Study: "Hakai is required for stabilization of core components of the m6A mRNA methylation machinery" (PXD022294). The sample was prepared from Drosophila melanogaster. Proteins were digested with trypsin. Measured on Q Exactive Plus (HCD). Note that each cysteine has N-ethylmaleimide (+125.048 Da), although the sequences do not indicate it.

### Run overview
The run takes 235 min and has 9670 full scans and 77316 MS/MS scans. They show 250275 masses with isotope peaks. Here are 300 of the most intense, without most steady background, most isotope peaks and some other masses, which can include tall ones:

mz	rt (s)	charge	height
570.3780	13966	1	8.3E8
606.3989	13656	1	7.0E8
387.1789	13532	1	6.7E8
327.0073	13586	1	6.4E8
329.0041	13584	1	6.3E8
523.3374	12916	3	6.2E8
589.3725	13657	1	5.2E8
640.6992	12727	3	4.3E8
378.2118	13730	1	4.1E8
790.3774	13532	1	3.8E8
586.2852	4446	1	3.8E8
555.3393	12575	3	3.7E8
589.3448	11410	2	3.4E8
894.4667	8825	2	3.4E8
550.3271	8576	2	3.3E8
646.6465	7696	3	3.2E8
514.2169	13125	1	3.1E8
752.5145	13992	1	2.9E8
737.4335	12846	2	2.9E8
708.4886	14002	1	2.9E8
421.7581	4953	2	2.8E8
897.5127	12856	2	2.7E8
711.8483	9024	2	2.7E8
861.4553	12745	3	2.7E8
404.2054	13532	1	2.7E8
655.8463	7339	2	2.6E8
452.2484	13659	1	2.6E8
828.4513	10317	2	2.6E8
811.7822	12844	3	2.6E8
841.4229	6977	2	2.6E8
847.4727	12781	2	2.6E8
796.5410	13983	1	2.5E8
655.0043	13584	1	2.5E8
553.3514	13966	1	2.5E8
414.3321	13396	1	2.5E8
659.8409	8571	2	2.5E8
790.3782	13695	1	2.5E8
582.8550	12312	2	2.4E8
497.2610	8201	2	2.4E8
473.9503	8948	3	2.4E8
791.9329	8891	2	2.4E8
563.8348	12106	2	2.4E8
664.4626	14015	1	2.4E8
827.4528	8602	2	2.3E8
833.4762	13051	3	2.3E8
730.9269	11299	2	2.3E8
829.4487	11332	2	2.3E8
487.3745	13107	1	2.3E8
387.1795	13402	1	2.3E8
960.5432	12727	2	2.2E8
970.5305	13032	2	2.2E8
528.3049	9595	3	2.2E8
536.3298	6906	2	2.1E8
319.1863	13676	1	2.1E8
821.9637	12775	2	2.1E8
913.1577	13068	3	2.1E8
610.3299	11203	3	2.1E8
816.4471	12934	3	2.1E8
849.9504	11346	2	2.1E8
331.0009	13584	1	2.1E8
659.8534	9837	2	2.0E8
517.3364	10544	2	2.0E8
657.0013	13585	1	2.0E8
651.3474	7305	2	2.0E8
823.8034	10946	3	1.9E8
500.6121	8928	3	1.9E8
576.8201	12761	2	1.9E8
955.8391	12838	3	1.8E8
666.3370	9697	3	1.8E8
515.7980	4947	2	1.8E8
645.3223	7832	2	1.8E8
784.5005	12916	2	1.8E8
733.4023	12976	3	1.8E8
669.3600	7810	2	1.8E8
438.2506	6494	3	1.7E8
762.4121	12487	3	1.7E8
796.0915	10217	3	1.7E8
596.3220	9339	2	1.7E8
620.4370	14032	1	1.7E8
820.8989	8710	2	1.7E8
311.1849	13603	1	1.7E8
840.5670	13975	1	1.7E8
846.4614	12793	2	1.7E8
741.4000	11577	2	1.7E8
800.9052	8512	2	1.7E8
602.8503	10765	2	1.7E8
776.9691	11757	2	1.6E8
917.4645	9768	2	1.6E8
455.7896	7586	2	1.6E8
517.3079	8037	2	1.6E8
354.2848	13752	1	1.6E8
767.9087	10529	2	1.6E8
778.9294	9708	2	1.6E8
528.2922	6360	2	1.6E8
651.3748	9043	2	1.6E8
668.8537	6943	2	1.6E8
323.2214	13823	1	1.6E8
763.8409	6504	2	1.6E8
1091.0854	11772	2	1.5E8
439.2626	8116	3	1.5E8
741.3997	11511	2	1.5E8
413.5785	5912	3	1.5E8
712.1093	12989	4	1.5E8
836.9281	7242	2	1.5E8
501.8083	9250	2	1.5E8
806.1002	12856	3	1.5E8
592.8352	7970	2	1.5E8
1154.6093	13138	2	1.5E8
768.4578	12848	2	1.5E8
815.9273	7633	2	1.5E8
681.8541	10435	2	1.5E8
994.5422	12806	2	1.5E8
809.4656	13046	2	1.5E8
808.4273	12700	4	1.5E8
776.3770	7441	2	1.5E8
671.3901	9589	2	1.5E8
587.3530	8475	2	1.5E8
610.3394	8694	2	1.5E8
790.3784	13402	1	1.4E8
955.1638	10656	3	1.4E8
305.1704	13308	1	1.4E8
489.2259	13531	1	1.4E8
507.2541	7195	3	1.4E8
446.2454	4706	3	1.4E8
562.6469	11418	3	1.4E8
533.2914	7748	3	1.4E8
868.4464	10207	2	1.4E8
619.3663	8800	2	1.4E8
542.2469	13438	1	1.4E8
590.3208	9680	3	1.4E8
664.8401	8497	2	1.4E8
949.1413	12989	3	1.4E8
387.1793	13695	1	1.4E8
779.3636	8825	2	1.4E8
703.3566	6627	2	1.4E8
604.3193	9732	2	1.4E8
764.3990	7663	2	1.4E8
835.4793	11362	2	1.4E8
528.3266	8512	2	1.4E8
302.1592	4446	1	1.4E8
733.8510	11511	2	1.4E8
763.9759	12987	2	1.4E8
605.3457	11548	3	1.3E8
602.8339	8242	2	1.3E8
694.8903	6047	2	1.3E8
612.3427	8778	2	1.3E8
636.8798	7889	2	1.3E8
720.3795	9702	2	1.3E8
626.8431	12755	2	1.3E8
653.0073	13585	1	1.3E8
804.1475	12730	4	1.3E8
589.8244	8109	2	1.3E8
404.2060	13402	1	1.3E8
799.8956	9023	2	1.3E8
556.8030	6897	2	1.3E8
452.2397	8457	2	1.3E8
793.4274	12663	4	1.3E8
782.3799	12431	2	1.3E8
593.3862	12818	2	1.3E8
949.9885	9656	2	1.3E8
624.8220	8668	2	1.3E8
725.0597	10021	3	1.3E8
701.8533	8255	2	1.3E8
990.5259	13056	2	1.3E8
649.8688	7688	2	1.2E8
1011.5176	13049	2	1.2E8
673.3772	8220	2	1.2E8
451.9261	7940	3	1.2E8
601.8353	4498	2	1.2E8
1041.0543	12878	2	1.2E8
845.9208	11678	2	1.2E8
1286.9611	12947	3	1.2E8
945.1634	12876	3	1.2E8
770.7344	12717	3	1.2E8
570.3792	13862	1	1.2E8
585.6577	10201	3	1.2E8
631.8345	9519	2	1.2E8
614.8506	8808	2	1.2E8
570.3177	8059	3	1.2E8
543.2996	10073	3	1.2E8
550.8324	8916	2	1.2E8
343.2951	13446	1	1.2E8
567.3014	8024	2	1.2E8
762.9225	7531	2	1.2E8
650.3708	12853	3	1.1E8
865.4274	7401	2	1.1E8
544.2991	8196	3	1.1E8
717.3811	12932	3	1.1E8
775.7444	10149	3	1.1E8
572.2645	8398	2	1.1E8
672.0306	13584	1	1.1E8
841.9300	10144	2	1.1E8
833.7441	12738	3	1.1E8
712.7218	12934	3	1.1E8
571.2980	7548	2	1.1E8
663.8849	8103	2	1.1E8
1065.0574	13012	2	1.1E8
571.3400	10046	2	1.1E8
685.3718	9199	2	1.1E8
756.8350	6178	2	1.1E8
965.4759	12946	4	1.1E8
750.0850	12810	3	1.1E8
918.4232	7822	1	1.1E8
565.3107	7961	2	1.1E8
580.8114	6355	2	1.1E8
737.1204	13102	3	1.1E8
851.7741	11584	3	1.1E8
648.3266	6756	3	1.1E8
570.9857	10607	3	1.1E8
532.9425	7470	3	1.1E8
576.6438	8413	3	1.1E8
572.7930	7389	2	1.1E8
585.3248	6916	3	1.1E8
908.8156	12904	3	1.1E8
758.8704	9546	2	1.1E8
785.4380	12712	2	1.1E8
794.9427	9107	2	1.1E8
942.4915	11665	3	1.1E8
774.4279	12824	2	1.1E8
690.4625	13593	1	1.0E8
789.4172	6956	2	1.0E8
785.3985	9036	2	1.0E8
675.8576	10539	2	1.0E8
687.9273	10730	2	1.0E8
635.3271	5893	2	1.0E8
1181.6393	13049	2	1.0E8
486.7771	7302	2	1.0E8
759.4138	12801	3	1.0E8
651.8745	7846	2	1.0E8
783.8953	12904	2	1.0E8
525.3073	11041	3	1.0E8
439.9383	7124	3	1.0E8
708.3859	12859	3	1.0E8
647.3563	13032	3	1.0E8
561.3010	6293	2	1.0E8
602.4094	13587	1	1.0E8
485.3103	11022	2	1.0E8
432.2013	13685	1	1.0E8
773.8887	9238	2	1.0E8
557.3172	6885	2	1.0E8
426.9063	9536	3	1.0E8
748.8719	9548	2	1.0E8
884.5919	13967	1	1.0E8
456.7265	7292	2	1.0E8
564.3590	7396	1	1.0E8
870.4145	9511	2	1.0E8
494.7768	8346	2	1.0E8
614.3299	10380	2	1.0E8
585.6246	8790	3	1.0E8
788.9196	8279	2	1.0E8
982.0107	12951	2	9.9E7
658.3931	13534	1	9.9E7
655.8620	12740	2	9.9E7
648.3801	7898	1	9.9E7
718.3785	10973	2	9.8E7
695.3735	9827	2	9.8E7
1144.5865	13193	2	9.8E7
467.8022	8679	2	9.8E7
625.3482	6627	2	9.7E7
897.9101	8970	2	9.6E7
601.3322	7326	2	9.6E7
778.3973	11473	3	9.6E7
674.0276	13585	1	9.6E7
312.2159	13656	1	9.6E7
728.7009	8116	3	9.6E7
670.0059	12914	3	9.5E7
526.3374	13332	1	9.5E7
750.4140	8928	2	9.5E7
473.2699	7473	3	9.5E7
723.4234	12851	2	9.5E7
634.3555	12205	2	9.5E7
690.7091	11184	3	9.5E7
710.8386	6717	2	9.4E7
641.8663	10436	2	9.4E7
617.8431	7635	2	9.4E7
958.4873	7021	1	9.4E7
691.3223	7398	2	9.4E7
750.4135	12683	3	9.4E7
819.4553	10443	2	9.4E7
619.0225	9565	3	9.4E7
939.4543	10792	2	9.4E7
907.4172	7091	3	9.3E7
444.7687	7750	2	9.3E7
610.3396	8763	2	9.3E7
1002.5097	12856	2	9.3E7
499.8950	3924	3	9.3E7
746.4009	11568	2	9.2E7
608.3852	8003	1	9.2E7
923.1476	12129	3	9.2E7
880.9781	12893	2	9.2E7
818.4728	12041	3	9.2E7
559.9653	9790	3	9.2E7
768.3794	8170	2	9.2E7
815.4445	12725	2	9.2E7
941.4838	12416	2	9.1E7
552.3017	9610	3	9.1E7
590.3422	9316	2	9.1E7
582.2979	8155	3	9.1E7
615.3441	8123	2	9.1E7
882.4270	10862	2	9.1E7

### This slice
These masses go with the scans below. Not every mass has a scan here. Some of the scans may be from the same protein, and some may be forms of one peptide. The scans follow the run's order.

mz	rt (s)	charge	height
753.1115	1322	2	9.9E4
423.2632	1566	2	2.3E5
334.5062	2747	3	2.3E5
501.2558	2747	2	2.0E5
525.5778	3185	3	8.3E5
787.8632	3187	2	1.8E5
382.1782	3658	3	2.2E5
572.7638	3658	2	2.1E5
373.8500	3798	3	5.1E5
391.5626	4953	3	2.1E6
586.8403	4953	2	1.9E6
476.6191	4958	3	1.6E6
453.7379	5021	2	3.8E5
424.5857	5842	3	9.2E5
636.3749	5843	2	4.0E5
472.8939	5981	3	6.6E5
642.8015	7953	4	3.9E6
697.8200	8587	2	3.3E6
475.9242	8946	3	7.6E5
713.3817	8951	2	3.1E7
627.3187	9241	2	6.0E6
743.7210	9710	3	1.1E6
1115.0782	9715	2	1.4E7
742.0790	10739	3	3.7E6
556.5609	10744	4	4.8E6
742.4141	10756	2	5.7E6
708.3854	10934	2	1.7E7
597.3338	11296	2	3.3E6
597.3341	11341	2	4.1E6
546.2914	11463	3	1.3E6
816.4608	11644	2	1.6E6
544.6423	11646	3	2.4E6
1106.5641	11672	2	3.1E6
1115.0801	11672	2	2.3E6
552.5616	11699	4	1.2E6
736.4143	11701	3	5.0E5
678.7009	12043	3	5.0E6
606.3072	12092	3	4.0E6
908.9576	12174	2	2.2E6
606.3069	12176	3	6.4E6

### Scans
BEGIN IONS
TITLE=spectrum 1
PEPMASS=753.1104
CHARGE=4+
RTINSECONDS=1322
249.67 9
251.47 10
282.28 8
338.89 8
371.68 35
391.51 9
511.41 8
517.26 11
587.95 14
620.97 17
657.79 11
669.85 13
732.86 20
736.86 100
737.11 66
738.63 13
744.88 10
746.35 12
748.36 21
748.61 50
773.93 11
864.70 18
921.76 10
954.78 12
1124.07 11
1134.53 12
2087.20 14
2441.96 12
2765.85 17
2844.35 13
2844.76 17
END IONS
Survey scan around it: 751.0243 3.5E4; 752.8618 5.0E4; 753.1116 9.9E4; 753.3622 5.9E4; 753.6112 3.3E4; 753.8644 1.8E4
Sequences that fit: none found

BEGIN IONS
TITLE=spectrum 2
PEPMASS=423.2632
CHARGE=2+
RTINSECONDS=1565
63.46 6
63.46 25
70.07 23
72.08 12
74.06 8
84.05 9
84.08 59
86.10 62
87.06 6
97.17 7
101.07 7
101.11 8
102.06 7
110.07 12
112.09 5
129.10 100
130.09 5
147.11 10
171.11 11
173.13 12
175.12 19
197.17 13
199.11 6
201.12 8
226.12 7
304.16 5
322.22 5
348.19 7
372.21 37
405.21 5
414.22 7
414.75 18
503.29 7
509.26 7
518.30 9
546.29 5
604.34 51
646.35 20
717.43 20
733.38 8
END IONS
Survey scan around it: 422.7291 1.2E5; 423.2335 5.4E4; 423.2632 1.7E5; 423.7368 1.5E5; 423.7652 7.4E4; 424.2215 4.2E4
Sequences that fit:
1. KITSLQR	0.90
From: RNA helicase aquarius (salsa, Q7KSN8)
Peak identities: {"imm T": 74.06, "imm Q-NH3": 84.05, "imm K-NH3": 84.08, "imm L/I": 86.10, "imm Q": 101.07, "a1": 101.11, "imm R-NH3": 112.09, "y1": 175.12, "p-NH3^2": 414.75, "y4": 503.29, "y5": 604.34, "y6": 717.43}

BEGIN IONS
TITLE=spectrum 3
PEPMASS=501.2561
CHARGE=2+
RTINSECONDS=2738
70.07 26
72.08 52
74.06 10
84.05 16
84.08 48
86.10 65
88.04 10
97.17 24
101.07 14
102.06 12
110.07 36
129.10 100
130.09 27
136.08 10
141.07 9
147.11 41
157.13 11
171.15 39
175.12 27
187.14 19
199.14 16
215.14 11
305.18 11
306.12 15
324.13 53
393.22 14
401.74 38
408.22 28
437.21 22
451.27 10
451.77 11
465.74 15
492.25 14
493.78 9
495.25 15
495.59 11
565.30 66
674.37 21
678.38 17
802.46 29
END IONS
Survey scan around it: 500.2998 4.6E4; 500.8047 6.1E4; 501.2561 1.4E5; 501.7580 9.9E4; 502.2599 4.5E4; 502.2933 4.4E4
Sequences that fit:
1. ADHLPYSAK	0.99
From: RNA helicase aquarius (salsa, Q7KSN8)
Peak identities: {"imm P": 70.07, "imm K-NH3": 84.08, "imm L/I": 86.10, "imm D": 88.04, "imm H": 110.07, "y1-H2O": 129.10, "y1-NH3": 130.09, "imm Y": 136.08, "y1": 147.11, "y3": 305.18, "b3-H2O": 306.12, "b3": 324.13, "y7^2": 408.22, "b4": 437.21, "y8^2": 465.74, "p-H2O^2": 492.25, "y5": 565.30, "y6": 678.38}

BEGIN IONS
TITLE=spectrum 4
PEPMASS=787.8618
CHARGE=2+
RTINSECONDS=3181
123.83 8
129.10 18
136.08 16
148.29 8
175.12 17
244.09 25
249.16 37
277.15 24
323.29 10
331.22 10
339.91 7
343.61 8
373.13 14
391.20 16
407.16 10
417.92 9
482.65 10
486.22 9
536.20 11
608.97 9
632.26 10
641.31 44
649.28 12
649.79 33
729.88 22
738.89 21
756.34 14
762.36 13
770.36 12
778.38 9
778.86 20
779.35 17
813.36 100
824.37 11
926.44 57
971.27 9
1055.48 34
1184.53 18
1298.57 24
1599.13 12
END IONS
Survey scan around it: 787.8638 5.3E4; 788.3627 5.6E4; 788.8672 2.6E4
Sequences that fit:
1. IYNEEIGDGGGHSAR	0.99
From: RNA helicase aquarius (salsa, Q7KSN8)
Peak identities: {"imm Y": 136.08, "y1": 175.12, "internal NE": 244.09, "a2": 249.16, "b2": 277.15, "internal NEE": 373.13, "b3": 391.20, "internal YNE": 407.16, "internal NEEI": 486.22, "internal YNEE": 536.20, "b5-NH3": 632.26, "y7": 641.31, "b5": 649.28, "y13^2": 649.79, "y8": 756.34, "b6": 762.36, "p-H2O^2": 778.86, "p-NH3^2": 779.35, "y9": 813.36, "y10": 926.44, "y11": 1055.48, "y12": 1184.53, "y13": 1298.57}

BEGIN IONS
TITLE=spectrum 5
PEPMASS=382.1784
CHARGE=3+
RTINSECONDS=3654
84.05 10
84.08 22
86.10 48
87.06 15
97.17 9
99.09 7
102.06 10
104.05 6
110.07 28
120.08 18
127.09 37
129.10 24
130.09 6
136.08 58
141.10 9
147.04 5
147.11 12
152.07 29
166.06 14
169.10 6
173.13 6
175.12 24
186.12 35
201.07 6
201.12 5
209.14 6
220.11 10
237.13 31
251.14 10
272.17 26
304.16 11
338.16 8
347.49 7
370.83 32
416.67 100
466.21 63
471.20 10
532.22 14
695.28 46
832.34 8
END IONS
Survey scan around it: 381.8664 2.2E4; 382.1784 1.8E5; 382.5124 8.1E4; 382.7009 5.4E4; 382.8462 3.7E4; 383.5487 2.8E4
Sequences that fit:
1. NVVHYCER	0.99
From: RNA helicase aquarius (salsa, Q7KSN8)
Peak identities: {"imm E-H2O": 84.05, "a1": 87.06, "imm E": 102.06, "imm H": 110.07, "imm Y": 136.08, "y1": 175.12, "a2": 186.12, "internal VH-CO": 209.14, "internal VH": 237.13, "y2": 304.16, "y5^2": 416.67, "y6^2": 466.21, "y3": 532.22, "y4": 695.28, "y5": 832.34}

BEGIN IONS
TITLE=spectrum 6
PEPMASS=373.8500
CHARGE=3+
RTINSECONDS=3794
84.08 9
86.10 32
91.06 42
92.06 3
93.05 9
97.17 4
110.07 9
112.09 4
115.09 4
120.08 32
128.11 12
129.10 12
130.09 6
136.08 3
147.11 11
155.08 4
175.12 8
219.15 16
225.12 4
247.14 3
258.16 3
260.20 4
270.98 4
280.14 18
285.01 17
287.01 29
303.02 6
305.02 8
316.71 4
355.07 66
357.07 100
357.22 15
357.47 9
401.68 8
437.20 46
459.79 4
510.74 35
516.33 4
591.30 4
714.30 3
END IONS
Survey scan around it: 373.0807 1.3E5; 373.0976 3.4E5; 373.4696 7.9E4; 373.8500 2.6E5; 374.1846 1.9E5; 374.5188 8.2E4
Sequences that fit:
1. VFAAGDCRR	0.99
From: Glutamate synthase [NADH] (Glts, M9NFH8)
Peak identities: {"imm R-NH3": 112.09, "imm F": 120.08, "y1": 175.12, "a2": 219.15, "b2": 247.14, "y3^2": 280.14, "y6^2": 401.68, "y7^2": 437.20, "y8^2": 510.74, "y5-NH3": 714.30}

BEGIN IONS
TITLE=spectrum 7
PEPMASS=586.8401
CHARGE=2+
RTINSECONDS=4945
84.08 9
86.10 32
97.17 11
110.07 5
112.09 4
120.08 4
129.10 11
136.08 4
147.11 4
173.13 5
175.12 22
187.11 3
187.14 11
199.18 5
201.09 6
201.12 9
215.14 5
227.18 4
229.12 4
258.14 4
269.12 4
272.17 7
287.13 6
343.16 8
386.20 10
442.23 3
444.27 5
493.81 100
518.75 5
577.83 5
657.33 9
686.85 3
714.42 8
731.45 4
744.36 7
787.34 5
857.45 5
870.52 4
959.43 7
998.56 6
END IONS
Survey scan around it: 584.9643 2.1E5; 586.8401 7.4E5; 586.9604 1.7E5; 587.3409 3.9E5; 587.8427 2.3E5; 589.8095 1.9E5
Sequences that fit:
1. ADVGVTLSVRR	0.98
From: RNA helicase aquarius (salsa, Q7KSN8)
Peak identities: {"imm L/I": 86.10, "imm R-NH3": 112.09, "internal VT-CO": 173.13, "y1": 175.12, "internal SV": 187.11, "internal TL-CO": 187.14, "internal VT": 201.12, "internal TL": 215.14, "a3": 258.14, "b4": 343.16, "b5": 442.23, "y8^2": 444.27, "y9^2": 493.81, "p-H2O^2": 577.83, "y6-NH3": 714.42, "y6": 731.45, "y8-NH3": 870.52, "b10": 998.56}

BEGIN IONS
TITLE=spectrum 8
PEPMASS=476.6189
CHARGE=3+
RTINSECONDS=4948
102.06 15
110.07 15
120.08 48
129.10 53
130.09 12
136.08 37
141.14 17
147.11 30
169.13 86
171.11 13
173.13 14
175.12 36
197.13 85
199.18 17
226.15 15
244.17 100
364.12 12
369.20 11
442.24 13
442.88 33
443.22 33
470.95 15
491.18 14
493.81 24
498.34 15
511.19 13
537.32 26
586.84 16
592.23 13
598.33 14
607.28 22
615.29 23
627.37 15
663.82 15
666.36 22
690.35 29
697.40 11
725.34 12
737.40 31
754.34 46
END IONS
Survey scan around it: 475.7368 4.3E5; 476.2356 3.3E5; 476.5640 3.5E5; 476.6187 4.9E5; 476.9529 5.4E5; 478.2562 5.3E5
Relative to scan 7, this peptide measures about 255.17 Da heavier. Shared peaks include scan 7's y1 and y9^2. Moved by the same mass: that scan's b4 to 598.33 (b6 here), b5 to 697.40 (b7 here).
Sequences that fit:
1. VRADVGVTLSVRR	0.90
From: RNA helicase aquarius (salsa, Q7KSN8)
Peak identities: {"b2-NH3^2": 120.08, "y1": 175.12, "b4": 442.24, "p-NH3^3": 470.95, "y9^2": 493.81, "y11^2": 586.84, "b6": 598.33, "b12^2": 627.37, "b7": 697.40}

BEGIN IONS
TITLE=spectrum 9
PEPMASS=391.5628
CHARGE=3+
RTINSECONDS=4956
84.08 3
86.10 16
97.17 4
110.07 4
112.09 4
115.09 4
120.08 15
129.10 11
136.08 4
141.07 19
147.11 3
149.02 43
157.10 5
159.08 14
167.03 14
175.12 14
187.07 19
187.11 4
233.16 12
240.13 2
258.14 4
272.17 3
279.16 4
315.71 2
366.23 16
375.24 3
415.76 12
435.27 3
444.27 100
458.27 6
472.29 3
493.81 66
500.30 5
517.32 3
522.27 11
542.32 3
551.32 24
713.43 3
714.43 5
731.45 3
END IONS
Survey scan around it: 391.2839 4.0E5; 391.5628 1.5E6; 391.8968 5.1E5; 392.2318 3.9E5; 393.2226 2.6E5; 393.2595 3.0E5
The same neutral mass as scan 7, in a different charge state and at about the same time. Shared peaks include that scan's y1, y6, y8^2 and y9^2.
Sequences that fit:
1. ADVGVTLSVRR	0.99
From: RNA helicase aquarius (salsa, Q7KSN8)
Peak identities: {"imm L/I": 86.10, "imm R-NH3": 112.09, "internal VG-CO": 129.10, "internal VG": 157.10, "a2": 159.08, "y1": 175.12, "b2": 187.07, "internal SV": 187.11, "a3": 258.14, "y5^2": 315.71, "y6^2": 366.23, "y7^2": 415.76, "y8-H2O^2": 435.27, "y8^2": 444.27, "y9^2": 493.81, "y4-NH3": 500.30, "y4": 517.32, "y10-H2O^2": 542.32, "y10^2": 551.32, "y6-NH3": 714.43, "y6": 731.45}

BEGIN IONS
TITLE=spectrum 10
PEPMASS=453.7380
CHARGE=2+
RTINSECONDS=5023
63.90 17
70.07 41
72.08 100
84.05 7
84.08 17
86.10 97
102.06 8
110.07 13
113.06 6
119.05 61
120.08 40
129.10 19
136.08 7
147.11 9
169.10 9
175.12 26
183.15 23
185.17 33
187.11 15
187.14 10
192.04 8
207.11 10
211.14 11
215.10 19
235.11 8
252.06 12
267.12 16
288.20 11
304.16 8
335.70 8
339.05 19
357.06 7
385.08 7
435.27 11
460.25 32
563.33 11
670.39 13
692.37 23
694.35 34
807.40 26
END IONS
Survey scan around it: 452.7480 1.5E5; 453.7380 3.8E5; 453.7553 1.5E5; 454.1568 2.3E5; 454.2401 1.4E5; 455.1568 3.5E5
Sequences that fit:
1. VDEQFLR	0.99
From: RNA helicase aquarius (salsa, Q7KSN8)
Peak identities: {"imm V": 72.08, "imm E-H2O": 84.05, "imm L/I": 86.10, "imm E": 102.06, "imm F": 120.08, "y1": 175.12, "a2": 187.11, "b2": 215.10, "y2": 288.20, "y3": 435.27, "y4": 563.33, "y5": 692.37, "y6": 807.40}

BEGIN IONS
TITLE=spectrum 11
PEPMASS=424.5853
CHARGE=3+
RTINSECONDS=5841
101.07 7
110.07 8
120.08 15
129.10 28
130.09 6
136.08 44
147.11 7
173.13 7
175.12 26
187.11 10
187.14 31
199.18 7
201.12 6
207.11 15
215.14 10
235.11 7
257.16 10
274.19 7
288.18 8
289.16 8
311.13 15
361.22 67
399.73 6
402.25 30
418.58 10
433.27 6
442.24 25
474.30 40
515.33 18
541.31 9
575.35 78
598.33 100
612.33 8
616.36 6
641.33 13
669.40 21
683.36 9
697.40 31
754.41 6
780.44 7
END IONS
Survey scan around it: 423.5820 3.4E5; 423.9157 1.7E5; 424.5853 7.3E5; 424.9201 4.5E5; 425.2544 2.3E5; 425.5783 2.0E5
Relative to scan 8, this peptide measures about 156.10 Da lighter. The peaks in common include scan 8's b4, b6, b7 and y1.
Sequences that fit:
1. VRADVGVTLSVR	0.99
From: RNA helicase aquarius (salsa, Q7KSN8)
Peak identities: {"b2-NH3^2": 120.08, "internal VT-CO": 173.13, "y1": 175.12, "internal SV": 187.11, "internal TL-CO": 187.14, "internal VT": 201.12, "internal TL": 215.14, "y2-NH3": 257.16, "y2": 274.19, "y5^2": 288.18, "y3": 361.22, "b8^2": 399.73, "p-H2O^3": 418.58, "b4": 442.24, "y4": 474.30, "b5": 541.31, "y5": 575.35, "b6": 598.33, "a7": 669.40, "b7": 697.40, "b8-H2O": 780.44}

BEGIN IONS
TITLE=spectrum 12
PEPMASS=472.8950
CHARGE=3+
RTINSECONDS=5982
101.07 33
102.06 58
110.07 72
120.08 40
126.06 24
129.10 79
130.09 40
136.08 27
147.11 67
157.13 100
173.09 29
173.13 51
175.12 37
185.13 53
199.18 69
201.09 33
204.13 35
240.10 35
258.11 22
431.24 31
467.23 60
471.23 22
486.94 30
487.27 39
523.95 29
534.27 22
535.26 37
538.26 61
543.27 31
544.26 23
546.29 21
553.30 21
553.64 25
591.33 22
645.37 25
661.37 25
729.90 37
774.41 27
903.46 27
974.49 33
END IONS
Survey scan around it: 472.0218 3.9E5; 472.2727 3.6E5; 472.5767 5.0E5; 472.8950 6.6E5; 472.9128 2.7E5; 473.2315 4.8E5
Sequences that fit:
1. ESLEQHFGGLDGK	0.75
2. something unlisted	0.25
From: RNA helicase aquarius (salsa, Q7KSN8), if the peptide is right
Peak identities: {"imm Q": 101.07, "a1": 102.06, "imm H": 110.07, "imm F": 120.08, "y1-H2O": 129.10, "y1-NH3": 130.09, "y1": 147.11, "y2": 204.13, "p-NH3^3": 467.23, "y9-NH3^2": 471.23, "y10-H2O^2": 535.26, "y10^2": 544.26, "y6": 546.29}
Probably mixed in: LAEQAEETLHFK [z=3] - b2 185.13, y3 431.24, y5 645.37, y6 774.41, y7 903.46, y8 974.49

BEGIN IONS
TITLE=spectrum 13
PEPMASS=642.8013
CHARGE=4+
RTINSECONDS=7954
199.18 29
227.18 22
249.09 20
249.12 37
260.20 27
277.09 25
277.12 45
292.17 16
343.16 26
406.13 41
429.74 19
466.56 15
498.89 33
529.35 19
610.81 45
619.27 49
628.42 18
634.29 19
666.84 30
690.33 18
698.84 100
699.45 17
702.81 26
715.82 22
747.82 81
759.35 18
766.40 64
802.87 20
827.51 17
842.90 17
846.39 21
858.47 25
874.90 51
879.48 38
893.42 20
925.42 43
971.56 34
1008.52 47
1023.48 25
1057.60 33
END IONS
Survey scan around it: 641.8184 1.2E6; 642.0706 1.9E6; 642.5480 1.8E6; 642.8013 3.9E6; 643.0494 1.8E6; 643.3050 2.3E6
Sequences that fit:
1. FEINDVTGSSLTDHDM[Oxidation]TQLHYK with an M+1 precursor	0.85
2. something unlisted	0.15
From: RNA helicase aquarius (salsa, Q7KSN8)
Peak identities: {"a2": 249.12, "b2": 277.12, "y2-H2O": 292.17, "internal IND": 343.16, "b5": 619.27, "y11^2": 702.81, "y12^2": 759.35, "y13^2": 802.87, "y15-CH4SO^2": 842.90, "y14^2": 846.39, "y15^2": 874.90, "y16-CH4SO^2": 893.42, "y16^2": 925.42}

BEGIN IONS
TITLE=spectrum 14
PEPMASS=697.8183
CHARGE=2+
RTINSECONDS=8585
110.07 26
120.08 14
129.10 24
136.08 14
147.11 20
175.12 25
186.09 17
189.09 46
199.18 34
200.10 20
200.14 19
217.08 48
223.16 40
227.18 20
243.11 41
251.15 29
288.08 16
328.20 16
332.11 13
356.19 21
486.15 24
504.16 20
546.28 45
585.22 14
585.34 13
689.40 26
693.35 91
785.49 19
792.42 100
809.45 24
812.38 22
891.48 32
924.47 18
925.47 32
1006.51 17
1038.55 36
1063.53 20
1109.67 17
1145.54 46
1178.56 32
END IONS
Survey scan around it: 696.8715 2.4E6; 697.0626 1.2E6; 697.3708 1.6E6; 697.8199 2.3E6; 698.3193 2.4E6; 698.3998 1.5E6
Sequences that fit:
1. SEDGDVVFGGWAR	0.99
From: RNA helicase aquarius (salsa, Q7KSN8)
Peak identities: {"imm F": 120.08, "y1": 175.12, "a2": 189.09, "b2": 217.08, "internal DGD": 288.08, "b3": 332.11, "b5-H2O": 486.15, "b5": 504.16, "y5": 546.28, "b6-H2O": 585.22, "y6": 693.35, "y7": 792.42, "y8": 891.48, "y9": 1006.51, "y10": 1063.53, "y11": 1178.56}

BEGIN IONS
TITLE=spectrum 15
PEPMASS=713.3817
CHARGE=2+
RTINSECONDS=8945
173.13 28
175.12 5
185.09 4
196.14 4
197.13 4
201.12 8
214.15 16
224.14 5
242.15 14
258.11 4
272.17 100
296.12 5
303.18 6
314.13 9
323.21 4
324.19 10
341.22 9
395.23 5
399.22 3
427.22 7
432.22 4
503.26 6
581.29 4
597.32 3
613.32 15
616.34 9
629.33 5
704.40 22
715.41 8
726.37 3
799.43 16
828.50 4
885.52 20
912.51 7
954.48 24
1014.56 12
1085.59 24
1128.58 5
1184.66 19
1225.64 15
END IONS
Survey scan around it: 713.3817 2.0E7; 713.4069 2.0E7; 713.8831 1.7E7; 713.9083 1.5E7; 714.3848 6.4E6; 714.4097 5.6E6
Sequences that fit:
1. TVPSELGLELDPR	0.99
From: Glutamate synthase [NADH] (Glts, M9NFH8)
Peak identities: {"a2": 173.13, "y1": 175.12, "internal PS": 185.09, "internal VP": 197.13, "b2": 201.12, "y2": 272.17, "internal PSE-H2O": 296.12, "internal PSE": 314.13, "internal PSEL": 427.22, "internal PSELGL": 597.32, "y11^2": 613.32, "y5": 629.33, "y7": 799.43, "y8": 912.51, "y10": 1128.58, "y11": 1225.64}
Probably mixed in: QLVAEGLVLAEQR [z=2] - b2 242.15, y2 303.18, b3 341.22, y3 432.22, y4 503.26, y5 616.34, y6 715.41, y7 828.50, y8 885.52, y9 1014.56, y10 1085.59, y11 1184.66

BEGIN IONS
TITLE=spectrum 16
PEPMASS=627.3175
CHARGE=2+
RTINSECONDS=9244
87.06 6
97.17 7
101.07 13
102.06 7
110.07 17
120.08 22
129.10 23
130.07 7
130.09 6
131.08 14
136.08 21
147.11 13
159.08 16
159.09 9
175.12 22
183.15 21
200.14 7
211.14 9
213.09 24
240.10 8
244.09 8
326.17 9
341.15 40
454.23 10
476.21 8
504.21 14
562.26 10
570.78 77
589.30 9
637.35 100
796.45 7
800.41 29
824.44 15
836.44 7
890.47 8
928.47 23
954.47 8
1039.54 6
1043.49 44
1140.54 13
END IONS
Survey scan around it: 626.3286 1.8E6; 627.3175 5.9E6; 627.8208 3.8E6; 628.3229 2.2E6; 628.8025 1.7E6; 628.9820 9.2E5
Sequences that fit:
1. LPDQYPAFFR	0.99
From: RNA helicase aquarius (salsa, Q7KSN8)
Peak identities: {"imm Q": 101.07, "imm F": 120.08, "imm Y": 136.08, "y1": 175.12, "a2": 183.15, "b2": 211.14, "internal PD": 213.09, "internal DQ": 244.09, "b3": 326.17, "internal PDQ": 341.15, "b4": 454.23, "internal PDQY": 504.21, "y9-NH3^2": 562.26, "y9^2": 570.78, "y5": 637.35, "y6": 800.41, "y7": 928.47, "y8": 1043.49, "y9": 1140.54}

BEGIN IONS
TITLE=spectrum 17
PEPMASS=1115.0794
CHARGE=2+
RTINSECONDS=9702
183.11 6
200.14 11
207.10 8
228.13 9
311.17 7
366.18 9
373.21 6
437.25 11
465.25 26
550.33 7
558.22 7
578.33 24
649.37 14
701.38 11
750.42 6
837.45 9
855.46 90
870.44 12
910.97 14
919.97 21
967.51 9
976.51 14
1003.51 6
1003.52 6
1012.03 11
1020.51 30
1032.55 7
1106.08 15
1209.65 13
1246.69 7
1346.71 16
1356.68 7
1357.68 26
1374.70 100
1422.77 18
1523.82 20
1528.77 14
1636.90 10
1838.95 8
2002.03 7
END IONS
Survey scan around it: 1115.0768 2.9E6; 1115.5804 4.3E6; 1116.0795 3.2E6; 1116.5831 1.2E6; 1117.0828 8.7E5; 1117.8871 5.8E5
Sequences that fit:
1. QVDSYLTGRPSGLPGPGGVIATS	0.99
From: Glutamate synthase [NADH] (Glts, M9NFH8)
Peak identities: {"a2": 200.14, "y2": 207.10, "b2": 228.13, "internal PGGV": 311.17, "internal PGPGG": 366.18, "y4-H2O": 373.21, "internal PGPGGV": 465.25, "y8": 701.38, "y10-H2O": 837.45, "y10": 855.46, "b18^2": 870.44, "b19-H2O^2": 910.97, "b19^2": 919.97, "b20-H2O^2": 967.51, "b20^2": 976.51, "b21-NH3^2": 1003.52, "b21^2": 1012.03, "b9": 1020.51, "p-H2O^2": 1106.08, "y14": 1209.65, "a13": 1346.71, "b13-H2O": 1356.68, "b13-NH3": 1357.68, "b13": 1374.70, "y16": 1422.77, "y17": 1523.82, "b15": 1528.77, "y18": 1636.90, "b19": 1838.95, "y21": 2002.03}

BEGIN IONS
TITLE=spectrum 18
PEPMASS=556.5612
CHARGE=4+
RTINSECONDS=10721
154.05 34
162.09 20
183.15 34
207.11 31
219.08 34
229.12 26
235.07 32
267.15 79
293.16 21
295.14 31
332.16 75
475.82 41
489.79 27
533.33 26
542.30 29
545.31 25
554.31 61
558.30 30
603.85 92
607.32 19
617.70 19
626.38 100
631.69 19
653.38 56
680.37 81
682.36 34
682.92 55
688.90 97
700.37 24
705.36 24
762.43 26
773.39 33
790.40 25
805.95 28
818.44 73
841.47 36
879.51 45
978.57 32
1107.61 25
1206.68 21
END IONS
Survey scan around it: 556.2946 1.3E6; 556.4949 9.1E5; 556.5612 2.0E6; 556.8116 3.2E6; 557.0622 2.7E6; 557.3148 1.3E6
Sequences that fit:
1. M[Oxidation]ALPIASFAVVEVAKPHLGEK	0.99
From: RNA helicase aquarius (salsa, Q7KSN8)
Peak identities: {"b2": 219.08, "internal VE": 229.12, "b3": 332.16, "y9^2": 489.79, "b5": 542.30, "y10-H2O^2": 545.31, "y10^2": 554.31, "y11^2": 603.85, "y12^2": 653.38, "y6": 680.37, "b7-H2O": 682.36, "y13^2": 688.90, "b7": 700.37, "y14^2": 762.43, "y15^2": 805.95, "y16^2": 841.47, "y8": 879.51, "y9": 978.57, "y10": 1107.61, "y11": 1206.68}

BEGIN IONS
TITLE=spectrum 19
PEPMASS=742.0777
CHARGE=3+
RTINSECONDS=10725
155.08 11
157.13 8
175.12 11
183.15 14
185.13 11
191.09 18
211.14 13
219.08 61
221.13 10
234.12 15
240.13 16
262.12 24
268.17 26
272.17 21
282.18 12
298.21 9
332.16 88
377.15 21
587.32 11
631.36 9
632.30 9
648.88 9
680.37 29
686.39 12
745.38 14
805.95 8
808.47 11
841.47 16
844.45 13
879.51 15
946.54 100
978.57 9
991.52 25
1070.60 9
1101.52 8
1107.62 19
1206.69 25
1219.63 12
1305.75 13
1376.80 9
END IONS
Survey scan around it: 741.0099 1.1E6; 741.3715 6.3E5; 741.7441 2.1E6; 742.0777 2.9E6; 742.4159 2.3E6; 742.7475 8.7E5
Sequences that fit:
1. M[Oxidation]ALPIASFAVVEVAKPHLGEK with an M+1 precursor	0.99
From: RNA helicase aquarius (salsa, Q7KSN8)
Peak identities: {"b2-CH4SO": 155.08, "internal AL-CO": 157.13, "internal LP-CO": 183.15, "internal AL": 185.13, "a2": 191.09, "internal LP": 211.14, "b2": 219.08, "b3-CH4SO": 268.17, "internal ALP": 282.18, "b3": 332.16, "internal PIASFA": 587.32, "y18^3": 631.36, "y6": 680.37, "y15^2": 805.95, "y7": 808.47, "y16^2": 841.47, "y8": 879.51, "y18^2": 946.54, "y9": 978.57, "y10": 1107.62, "y11": 1206.69, "y12": 1305.75, "y13": 1376.80}

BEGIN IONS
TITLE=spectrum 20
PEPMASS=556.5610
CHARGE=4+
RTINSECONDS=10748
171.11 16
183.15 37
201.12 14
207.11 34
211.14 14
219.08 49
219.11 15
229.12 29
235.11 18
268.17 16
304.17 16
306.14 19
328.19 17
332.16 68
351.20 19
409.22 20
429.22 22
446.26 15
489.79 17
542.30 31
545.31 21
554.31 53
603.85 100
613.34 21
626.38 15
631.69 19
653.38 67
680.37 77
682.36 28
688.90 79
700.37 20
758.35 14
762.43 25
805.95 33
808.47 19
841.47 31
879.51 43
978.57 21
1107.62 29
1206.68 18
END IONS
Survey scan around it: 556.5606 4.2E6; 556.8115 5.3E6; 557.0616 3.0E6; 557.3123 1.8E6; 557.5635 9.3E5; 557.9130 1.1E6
Same precursor as scan 18 and at about the same time. Shared peaks include that scan's y10^2, y11, y11^2, y12^2, y13^2, y14^2, y15^2 and y16^2.
Sequences that fit:
1. M[Oxidation]ALPIASFAVVEVAKPHLGEK	0.99
From: RNA helicase aquarius (salsa, Q7KSN8)
Peak identities: {"internal AV": 171.11, "internal LP-CO": 183.15, "internal VE-CO": 201.12, "internal SF-CO": 207.11, "internal LP": 211.14, "b2": 219.08, "internal FA": 219.11, "internal VE": 229.12, "internal SF": 235.11, "b3-CH4SO": 268.17, "a3": 304.17, "internal ASF": 306.14, "internal VVE": 328.19, "b3": 332.16, "b4": 429.22, "y4": 446.26, "y9^2": 489.79, "b5": 542.30, "y10-H2O^2": 545.31, "y10^2": 554.31, "y11^2": 603.85, "b6": 613.34, "y12^2": 653.38, "y6": 680.37, "b7-H2O": 682.36, "y13^2": 688.90, "b7": 700.37, "y14^2": 762.43, "y15^2": 805.95, "y7": 808.47, "y16^2": 841.47, "y8": 879.51, "y9": 978.57, "y10": 1107.62, "y11": 1206.68}

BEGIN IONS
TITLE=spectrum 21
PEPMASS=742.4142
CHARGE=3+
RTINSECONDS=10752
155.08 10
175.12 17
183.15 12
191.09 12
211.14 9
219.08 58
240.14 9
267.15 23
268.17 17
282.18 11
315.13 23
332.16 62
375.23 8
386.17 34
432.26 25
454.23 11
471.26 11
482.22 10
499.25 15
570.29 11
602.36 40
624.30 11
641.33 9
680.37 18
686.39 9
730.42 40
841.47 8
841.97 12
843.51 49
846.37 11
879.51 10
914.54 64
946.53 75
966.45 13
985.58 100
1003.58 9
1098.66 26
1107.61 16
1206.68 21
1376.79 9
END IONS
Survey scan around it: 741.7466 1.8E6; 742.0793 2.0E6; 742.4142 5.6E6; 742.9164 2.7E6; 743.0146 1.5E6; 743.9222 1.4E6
Sequences that fit:
1. M[Oxidation]ALPIASFAVVEVAKPHLGEK with an M+2 precursor	0.90
From: RNA helicase aquarius (salsa, Q7KSN8)
Peak identities: {"b2-CH4SO": 155.08, "a2": 191.09, "b2": 219.08, "b3-CH4SO": 268.17, "internal ALP": 282.18, "b3": 332.16, "y6": 680.37, "y16^2": 841.47, "y16^2+i": 841.97, "y8": 879.51, "y18^2": 946.53, "y10": 1107.61, "y11": 1206.68, "y13": 1376.79}

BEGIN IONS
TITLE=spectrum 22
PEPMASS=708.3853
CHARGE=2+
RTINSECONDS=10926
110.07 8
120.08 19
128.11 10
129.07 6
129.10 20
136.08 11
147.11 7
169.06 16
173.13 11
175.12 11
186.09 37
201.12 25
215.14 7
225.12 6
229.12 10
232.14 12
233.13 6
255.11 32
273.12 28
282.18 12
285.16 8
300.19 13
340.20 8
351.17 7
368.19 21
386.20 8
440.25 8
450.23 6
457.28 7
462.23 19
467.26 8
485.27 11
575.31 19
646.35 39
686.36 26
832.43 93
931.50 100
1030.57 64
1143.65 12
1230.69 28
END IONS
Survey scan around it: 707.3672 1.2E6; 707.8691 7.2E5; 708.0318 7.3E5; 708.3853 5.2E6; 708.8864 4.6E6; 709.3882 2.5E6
Sequences that fit:
1. GQSLVVWAITEGR	0.99
From: Glutamate synthase [NADH] (Glts, M9NFH8)
Peak identities: {"b2-NH3": 169.06, "internal SL-CO": 173.13, "y1": 175.12, "b2": 186.09, "internal SL": 201.12, "internal IT": 215.14, "y2": 232.14, "b3-H2O": 255.11, "b3": 273.12, "internal SLV-H2O": 282.18, "internal SLV": 300.19, "b4-H2O": 368.19, "b4": 386.20, "a5": 457.28, "y4": 462.23, "b5-H2O": 467.26, "b5": 485.27, "y5": 575.31, "y6": 646.35, "y7": 832.43, "y8": 931.50, "y9": 1030.57, "y10": 1143.65, "y11": 1230.69}

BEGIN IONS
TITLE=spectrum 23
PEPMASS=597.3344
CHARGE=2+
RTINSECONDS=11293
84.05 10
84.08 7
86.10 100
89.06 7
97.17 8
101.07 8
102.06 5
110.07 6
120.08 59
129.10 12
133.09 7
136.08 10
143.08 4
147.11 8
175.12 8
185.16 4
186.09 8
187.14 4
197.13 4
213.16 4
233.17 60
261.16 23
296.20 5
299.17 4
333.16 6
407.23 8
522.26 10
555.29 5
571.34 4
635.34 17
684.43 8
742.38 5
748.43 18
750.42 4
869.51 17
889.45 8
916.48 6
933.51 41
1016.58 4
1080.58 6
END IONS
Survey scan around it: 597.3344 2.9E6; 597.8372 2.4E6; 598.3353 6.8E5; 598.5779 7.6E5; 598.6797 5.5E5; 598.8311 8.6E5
Sequences that fit:
1. LFGQLLDM[Oxidation]LK	0.99
From: RNA helicase aquarius (salsa, Q7KSN8)
Peak identities: {"imm Q-NH3": 84.05, "imm K-NH3": 84.08, "imm L/I": 86.10, "imm Q": 101.07, "imm F": 120.08, "y1-H2O": 129.10, "y1": 147.11, "internal GQ": 186.09, "a2": 233.17, "b2": 261.16, "internal GQL": 299.17, "internal FGQ": 333.16, "y3": 407.23, "y4": 522.26, "y5-CH4SO": 571.34, "y5": 635.34, "y6-CH4SO": 684.43, "y6": 748.43, "y8-CH4SO": 869.51, "y8-NH3": 916.48, "y8": 933.51, "y9-CH4SO": 1016.58, "y9": 1080.58}

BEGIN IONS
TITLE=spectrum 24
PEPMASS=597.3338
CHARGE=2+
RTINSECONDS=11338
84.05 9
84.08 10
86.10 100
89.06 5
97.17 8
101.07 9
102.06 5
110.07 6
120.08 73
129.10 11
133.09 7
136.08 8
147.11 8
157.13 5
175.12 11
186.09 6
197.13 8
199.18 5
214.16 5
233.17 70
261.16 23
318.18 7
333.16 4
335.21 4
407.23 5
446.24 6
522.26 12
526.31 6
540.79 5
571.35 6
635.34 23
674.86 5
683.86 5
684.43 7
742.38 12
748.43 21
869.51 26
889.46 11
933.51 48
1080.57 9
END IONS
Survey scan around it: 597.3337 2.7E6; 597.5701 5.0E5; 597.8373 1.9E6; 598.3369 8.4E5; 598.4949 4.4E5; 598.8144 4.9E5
Same precursor as scan 23. Shared peaks include that scan's b2, y1, y3, y4, y5, y6, y8 and y9.
Sequences that fit:
1. LFGQLLDM[Oxidation]LK	0.99
From: RNA helicase aquarius (salsa, Q7KSN8)
Peak identities: {"imm Q-NH3": 84.05, "imm K-NH3": 84.08, "imm L/I": 86.10, "imm Q": 101.07, "imm F": 120.08, "y1-H2O": 129.10, "y1": 147.11, "internal GQ": 186.09, "a2": 233.17, "b2": 261.16, "b3": 318.18, "internal FGQ": 333.16, "y3": 407.23, "b4": 446.24, "y4": 522.26, "y9^2": 540.79, "y5-CH4SO": 571.35, "y5": 635.34, "y6-CH4SO": 684.43, "y6": 748.43, "y8-CH4SO": 869.51, "y8": 933.51, "y9": 1080.57}

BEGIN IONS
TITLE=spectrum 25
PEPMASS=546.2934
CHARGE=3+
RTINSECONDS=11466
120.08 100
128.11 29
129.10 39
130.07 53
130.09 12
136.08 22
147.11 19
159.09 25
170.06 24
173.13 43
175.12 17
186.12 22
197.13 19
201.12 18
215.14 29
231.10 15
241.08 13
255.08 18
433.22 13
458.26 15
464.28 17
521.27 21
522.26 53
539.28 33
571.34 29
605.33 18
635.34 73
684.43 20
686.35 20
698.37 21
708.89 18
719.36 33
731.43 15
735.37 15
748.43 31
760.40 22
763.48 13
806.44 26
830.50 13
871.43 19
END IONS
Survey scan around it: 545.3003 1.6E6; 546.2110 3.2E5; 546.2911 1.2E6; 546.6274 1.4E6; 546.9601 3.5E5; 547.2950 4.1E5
Against scan 23, this peptide measures about 443.20 Da heavier. Shared peaks include that scan's y1, y4, y5 and y6.
Sequences that fit:
1. EEGKLFGQLLDM[Oxidation]LK	0.90
From: RNA helicase aquarius (salsa, Q7KSN8)
Peak identities: {"imm F": 120.08, "y1-H2O": 129.10, "y1-NH3": 130.09, "y1": 147.11, "a2": 231.10, "b2-H2O": 241.08, "y4-CH4SO": 458.26, "y4": 522.26, "b5-H2O": 539.28, "y5-CH4SO": 571.34, "y5": 635.34, "y6-CH4SO": 684.43, "b6-H2O": 686.35, "y6": 748.43, "b8-H2O": 871.43}

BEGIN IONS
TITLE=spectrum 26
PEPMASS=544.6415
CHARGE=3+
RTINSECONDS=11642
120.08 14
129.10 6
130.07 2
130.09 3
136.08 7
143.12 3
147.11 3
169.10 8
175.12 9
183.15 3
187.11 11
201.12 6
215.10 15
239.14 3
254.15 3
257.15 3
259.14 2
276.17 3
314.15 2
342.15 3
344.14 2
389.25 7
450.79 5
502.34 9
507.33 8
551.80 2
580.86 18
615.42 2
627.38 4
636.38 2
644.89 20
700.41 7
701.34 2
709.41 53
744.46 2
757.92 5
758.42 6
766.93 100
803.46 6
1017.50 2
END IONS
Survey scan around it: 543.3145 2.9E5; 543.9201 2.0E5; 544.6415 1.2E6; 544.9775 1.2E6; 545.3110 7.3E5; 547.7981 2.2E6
Sequences that fit:
1. VDEQFLRELLITR	0.99
From: RNA helicase aquarius (salsa, Q7KSN8)
Peak identities: {"imm F": 120.08, "y1": 175.12, "a2": 187.11, "b2": 215.10, "y2-NH3": 259.14, "y2": 276.17, "b3": 344.14, "y3": 389.25, "y7^2": 450.79, "y4": 502.34, "y8^2": 507.33, "y9^2": 580.86, "y5": 615.42, "y10-NH3^2": 636.38, "y10^2": 644.89, "y11-H2O^2": 700.41, "y11^2": 709.41, "y6": 744.46, "y12-H2O^2": 757.92, "y12-NH3^2": 758.42, "y12^2": 766.93, "b8": 1017.50}

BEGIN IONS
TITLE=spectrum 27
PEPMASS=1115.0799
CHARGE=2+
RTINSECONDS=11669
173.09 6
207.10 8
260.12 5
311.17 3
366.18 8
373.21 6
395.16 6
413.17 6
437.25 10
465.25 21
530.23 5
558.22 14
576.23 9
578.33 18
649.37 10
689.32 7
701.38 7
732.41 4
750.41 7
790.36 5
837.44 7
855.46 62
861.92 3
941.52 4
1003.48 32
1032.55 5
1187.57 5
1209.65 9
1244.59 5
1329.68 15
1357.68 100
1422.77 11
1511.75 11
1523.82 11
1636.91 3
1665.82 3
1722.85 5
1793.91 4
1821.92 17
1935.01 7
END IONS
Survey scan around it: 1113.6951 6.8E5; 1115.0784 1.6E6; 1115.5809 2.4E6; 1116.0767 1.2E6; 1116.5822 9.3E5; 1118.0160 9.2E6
Same precursor as scan 17, but 33 min later. The peaks in common include scan 17's y2, y8, y10, y14, y16, y17 and y18.
Sequences that fit:
1. QVDSYLTGRPSGLPGPGGVIATS	0.90
From: Glutamate synthase [NADH] (Glts, M9NFH8)
Peak identities: {"internal AT": 173.09, "y2": 207.10, "y3-H2O": 260.12, "internal PGGV": 311.17, "internal PGPGG": 366.18, "y4-H2O": 373.21, "b4-NH3": 413.17, "internal PGPGGV": 465.25, "b5-NH3": 576.23, "b6-NH3": 689.32, "y8": 701.38, "b7-NH3": 790.36, "y10-H2O": 837.44, "y10": 855.46, "b18-NH3^2": 861.92, "b9-NH3": 1003.48, "b11-NH3": 1187.57, "y14": 1209.65, "b12-NH3": 1244.59, "b13-NH3": 1357.68, "y16": 1422.77, "b15-NH3": 1511.75, "y17": 1523.82, "y18": 1636.91, "b17-NH3": 1665.82, "b18-NH3": 1722.85, "b19-NH3": 1821.92, "b20-NH3": 1935.01}

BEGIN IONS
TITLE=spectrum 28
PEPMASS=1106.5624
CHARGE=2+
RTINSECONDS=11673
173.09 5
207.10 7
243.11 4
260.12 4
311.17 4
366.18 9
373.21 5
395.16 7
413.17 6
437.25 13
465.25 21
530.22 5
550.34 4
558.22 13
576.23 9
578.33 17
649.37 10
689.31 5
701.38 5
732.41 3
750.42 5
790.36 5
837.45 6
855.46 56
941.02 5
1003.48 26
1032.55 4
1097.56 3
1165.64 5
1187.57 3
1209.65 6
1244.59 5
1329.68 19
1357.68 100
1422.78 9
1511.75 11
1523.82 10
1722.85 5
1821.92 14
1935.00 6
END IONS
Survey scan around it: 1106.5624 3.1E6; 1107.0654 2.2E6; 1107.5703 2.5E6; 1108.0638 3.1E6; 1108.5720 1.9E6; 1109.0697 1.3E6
Compared with scan 17, this peptide measures about 17.03 Da lighter. The peaks in common include scan 17's y2, y8, y10, y14, y16 and y17. Moved by the same mass: that scan's b9 to 1003.48, b13 to 1357.68, b15 to 1511.75, b19 to 1821.92.
Sequences that fit:
1. [Gln->pyro-Glu]-QVDSYLTGRPSGLPGPGGVIATS	0.99
From: Glutamate synthase [NADH] (Glts, M9NFH8)
Peak identities: {"internal AT": 173.09, "y2": 207.10, "y3-H2O": 260.12, "internal PGGV": 311.17, "internal PGPGG": 366.18, "y4-H2O": 373.21, "b4-H2O": 395.16, "b4": 413.17, "internal PGPGGV": 465.25, "b5-H2O": 558.22, "b5": 576.23, "b6": 689.31, "y8": 701.38, "b7": 790.36, "y10-H2O": 837.45, "y10": 855.46, "b9": 1003.48, "p-H2O^2": 1097.56, "b11": 1187.57, "y14": 1209.65, "b12": 1244.59, "a13": 1329.68, "b13": 1357.68, "y16": 1422.78, "b15": 1511.75, "y17": 1523.82, "b18": 1722.85, "b19": 1821.92, "b20": 1935.00}

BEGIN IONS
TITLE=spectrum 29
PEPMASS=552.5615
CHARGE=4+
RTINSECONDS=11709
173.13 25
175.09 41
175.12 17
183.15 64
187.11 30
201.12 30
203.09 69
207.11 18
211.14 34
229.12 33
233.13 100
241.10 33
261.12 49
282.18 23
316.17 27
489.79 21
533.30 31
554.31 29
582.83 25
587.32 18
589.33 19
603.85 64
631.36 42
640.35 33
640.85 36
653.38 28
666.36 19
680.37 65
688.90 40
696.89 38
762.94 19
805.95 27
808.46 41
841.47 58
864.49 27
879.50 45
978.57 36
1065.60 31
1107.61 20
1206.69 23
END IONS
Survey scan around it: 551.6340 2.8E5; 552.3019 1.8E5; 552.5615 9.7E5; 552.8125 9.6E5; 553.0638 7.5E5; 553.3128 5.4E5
Against scan 20, this peptide measures about 16.00 Da lighter. Shared peaks include scan 20's y10, y10^2, y11, y11^2, y12^2, y13^2, y15^2 and y16^2. Moved by the same mass: that scan's b2 to 203.09, b3 to 316.17.
Sequences that fit:
1. MALPIASFAVVEVAKPHLGEK	0.99
From: RNA helicase aquarius (salsa, Q7KSN8)
Peak identities: {"a2": 175.09, "internal LP-CO": 183.15, "internal VE-CO": 201.12, "b2": 203.09, "internal LP": 211.14, "internal VE": 229.12, "internal ALP": 282.18, "b3": 316.17, "y9^2": 489.79, "y10^2": 554.31, "internal PIASFA": 587.32, "y11^2": 603.85, "y18^3": 631.36, "y12^2": 653.38, "b7-H2O": 666.36, "y6": 680.37, "y13^2": 688.90, "y15^2": 805.95, "y16^2": 841.47, "y8": 879.50, "y9": 978.57, "y10": 1107.61, "y11": 1206.69}

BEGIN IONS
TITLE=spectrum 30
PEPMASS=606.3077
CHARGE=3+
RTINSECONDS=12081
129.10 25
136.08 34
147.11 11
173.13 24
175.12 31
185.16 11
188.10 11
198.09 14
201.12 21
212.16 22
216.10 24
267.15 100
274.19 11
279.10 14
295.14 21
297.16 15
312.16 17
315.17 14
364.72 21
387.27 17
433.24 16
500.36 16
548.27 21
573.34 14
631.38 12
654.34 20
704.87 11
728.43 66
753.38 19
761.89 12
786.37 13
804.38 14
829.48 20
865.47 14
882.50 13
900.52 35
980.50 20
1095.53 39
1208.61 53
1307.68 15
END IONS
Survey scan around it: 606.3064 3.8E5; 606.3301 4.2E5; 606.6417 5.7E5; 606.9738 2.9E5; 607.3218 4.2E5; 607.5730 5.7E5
Sequences that fit:
1. FFNTVLDDCHLIVR	0.99
From: RNA helicase aquarius (salsa, Q7KSN8)
Peak identities: {"internal TV-CO": 173.13, "y1": 175.12, "internal NT-CO": 188.10, "internal NT-H2O": 198.09, "internal TV": 201.12, "internal NT": 216.10, "a2": 267.15, "y2": 274.19, "b2": 295.14, "internal NTV-H2O": 297.16, "internal NTV": 315.17, "y3": 387.27, "y6^2": 433.24, "y4": 500.36, "y8^2": 548.27, "y10^2": 654.34, "y11^2": 704.87, "y12-NH3^2": 753.38, "y12^2": 761.89, "y6": 865.47, "y7": 980.50, "y8": 1095.53, "y9": 1208.61, "y10": 1307.68}

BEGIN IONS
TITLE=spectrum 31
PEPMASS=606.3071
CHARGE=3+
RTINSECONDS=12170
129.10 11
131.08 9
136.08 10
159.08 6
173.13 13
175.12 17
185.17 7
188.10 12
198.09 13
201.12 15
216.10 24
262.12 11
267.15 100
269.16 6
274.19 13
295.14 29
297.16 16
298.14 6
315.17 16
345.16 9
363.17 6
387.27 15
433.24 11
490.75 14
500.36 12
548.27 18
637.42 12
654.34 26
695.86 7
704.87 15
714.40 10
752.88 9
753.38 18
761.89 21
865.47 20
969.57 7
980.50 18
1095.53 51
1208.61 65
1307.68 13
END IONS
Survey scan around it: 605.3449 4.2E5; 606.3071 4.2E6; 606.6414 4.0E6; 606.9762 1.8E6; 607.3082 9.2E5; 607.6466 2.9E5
Same precursor as scan 30. The peaks in common include scan 30's y7, y8, y8^2, y9, y10, y10^2, y11^2 and y12^2.
Sequences that fit:
1. FFNTVLDDCHLIVR	0.99
From: RNA helicase aquarius (salsa, Q7KSN8)
Peak identities: {"internal TV-CO": 173.13, "y1": 175.12, "internal NT-CO": 188.10, "internal NT-H2O": 198.09, "internal TV": 201.12, "internal NT": 216.10, "internal FN": 262.12, "a2": 267.15, "y2": 274.19, "b2": 295.14, "internal NTV-H2O": 297.16, "internal NTV": 315.17, "internal FNT-H2O": 345.16, "internal FNT": 363.17, "y3": 387.27, "y6^2": 433.24, "y7^2": 490.75, "y4": 500.36, "y8^2": 548.27, "y5": 637.42, "y10^2": 654.34, "y11-H2O^2": 695.86, "y11^2": 704.87, "y12-H2O^2": 752.88, "y12-NH3^2": 753.38, "y12^2": 761.89, "y6": 865.47, "y7": 980.50, "y8": 1095.53, "y9": 1208.61, "y10": 1307.68}

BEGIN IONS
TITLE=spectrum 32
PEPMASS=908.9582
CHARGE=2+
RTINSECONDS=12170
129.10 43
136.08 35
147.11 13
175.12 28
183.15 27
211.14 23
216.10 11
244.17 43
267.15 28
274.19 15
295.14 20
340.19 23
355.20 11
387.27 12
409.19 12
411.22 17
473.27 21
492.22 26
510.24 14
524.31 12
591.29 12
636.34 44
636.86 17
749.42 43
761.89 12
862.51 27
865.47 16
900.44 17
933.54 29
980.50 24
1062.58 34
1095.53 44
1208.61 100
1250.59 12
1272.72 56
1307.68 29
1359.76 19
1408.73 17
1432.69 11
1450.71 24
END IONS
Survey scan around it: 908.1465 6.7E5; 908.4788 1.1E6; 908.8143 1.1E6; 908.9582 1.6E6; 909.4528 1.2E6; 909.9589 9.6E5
Same neutral mass as scan 30, at another charge. Recurring here: that scan's y2, y3, y6, y7, y8, y9, y10 and y12^2.
Sequences that fit:
1. FFNTVLDDCHLIVR	0.99
From: RNA helicase aquarius (salsa, Q7KSN8)
Peak identities: {"y1": 175.12, "internal NT": 216.10, "a2": 267.15, "y2": 274.19, "b2": 295.14, "y3": 387.27, "b3": 409.19, "b4-H2O": 492.22, "b4": 510.24, "b5-H2O": 591.29, "y12^2": 761.89, "y6": 865.47, "p-NH3^2": 900.44, "y7": 980.50, "y8": 1095.53, "y9": 1208.61, "y10": 1307.68, "y11": 1408.73}
Probably mixed in: LKEEVYGNSETLSPLEALIYTQPK [z=3] - y1 147.11, y2 244.17, y4 473.27, y5 636.34, y6 749.42, y7 862.51, y8 933.54, y9 1062.58, b11 1250.59, y11 1272.72, y12 1359.76, b13 1450.71

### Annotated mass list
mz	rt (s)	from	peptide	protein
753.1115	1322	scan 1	unlabelled	-
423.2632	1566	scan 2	KITSLQR	salsa
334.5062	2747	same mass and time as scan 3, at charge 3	ADHLPYSAK	salsa
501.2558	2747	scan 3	ADHLPYSAK	salsa
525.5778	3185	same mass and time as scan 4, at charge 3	IYNEEIGDGGGHSAR	salsa
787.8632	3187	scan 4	IYNEEIGDGGGHSAR	salsa
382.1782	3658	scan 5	NVVHYCER	salsa
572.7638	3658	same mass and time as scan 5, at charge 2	NVVHYCER	salsa
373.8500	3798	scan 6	VFAAGDCRR	Glts
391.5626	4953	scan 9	ADVGVTLSVRR	salsa
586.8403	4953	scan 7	ADVGVTLSVRR	salsa
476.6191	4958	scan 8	VRADVGVTLSVRR	salsa
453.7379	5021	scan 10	VDEQFLR	salsa
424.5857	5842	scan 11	VRADVGVTLSVR	salsa
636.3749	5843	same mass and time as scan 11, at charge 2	VRADVGVTLSVR	salsa
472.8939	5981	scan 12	ESLEQHFGGLDGK (uncertain)	salsa, if the peptide is right
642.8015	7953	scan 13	FEINDVTGSSLTDHDM[Oxidation]TQLHYK with an M+1 precursor	salsa
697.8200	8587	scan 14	SEDGDVVFGGWAR	salsa
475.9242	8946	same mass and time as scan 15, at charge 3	TVPSELGLELDPR	Glts
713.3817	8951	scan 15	TVPSELGLELDPR	Glts
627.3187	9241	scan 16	LPDQYPAFFR	salsa
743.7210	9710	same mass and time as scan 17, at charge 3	QVDSYLTGRPSGLPGPGGVIATS	Glts
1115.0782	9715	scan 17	QVDSYLTGRPSGLPGPGGVIATS	Glts
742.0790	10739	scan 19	M[Oxidation]ALPIASFAVVEVAKPHLGEK with an M+1 precursor	salsa
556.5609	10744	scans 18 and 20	M[Oxidation]ALPIASFAVVEVAKPHLGEK	salsa
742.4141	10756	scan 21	M[Oxidation]ALPIASFAVVEVAKPHLGEK with an M+2 precursor	salsa
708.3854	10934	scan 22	GQSLVVWAITEGR	Glts
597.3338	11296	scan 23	LFGQLLDM[Oxidation]LK	salsa
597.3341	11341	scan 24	LFGQLLDM[Oxidation]LK	salsa
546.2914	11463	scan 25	EEGKLFGQLLDM[Oxidation]LK	salsa
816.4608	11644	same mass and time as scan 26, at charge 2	VDEQFLRELLITR	salsa
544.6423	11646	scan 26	VDEQFLRELLITR	salsa
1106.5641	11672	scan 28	[Gln->pyro-Glu]-QVDSYLTGRPSGLPGPGGVIATS	Glts
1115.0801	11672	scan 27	QVDSYLTGRPSGLPGPGGVIATS	Glts
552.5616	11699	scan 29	MALPIASFAVVEVAKPHLGEK	salsa
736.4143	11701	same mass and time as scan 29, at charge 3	MALPIASFAVVEVAKPHLGEK	salsa
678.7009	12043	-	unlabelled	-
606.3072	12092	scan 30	FFNTVLDDCHLIVR	salsa
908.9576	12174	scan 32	FFNTVLDDCHLIVR	salsa
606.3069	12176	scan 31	FFNTVLDDCHLIVR	salsa

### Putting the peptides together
- Scans 2, 3, 4, 5, 7, 8, 9, 10, 11, 13, 14, 16, 18, 19, 20, 21, 23, 24, 25, 26, 29, 30, 31 and 32: 16 peptides of RNA helicase aquarius (salsa, Q7KSN8). These scans cover residues 50-58, 63-77, 130-139, 259-266, 283-296, 306-319, 324-352, 413-425, 512-545 and 550-562 of its 1486 residues. Scan 12 may belong here too.
- Scans 6, 15, 17, 22, 27 and 28: 4 peptides of Glutamate synthase [NADH] (Glts, M9NFH8). These scans cover residues 2038-2050, 2067-2088 and 2093-2115 of its 2115 residues.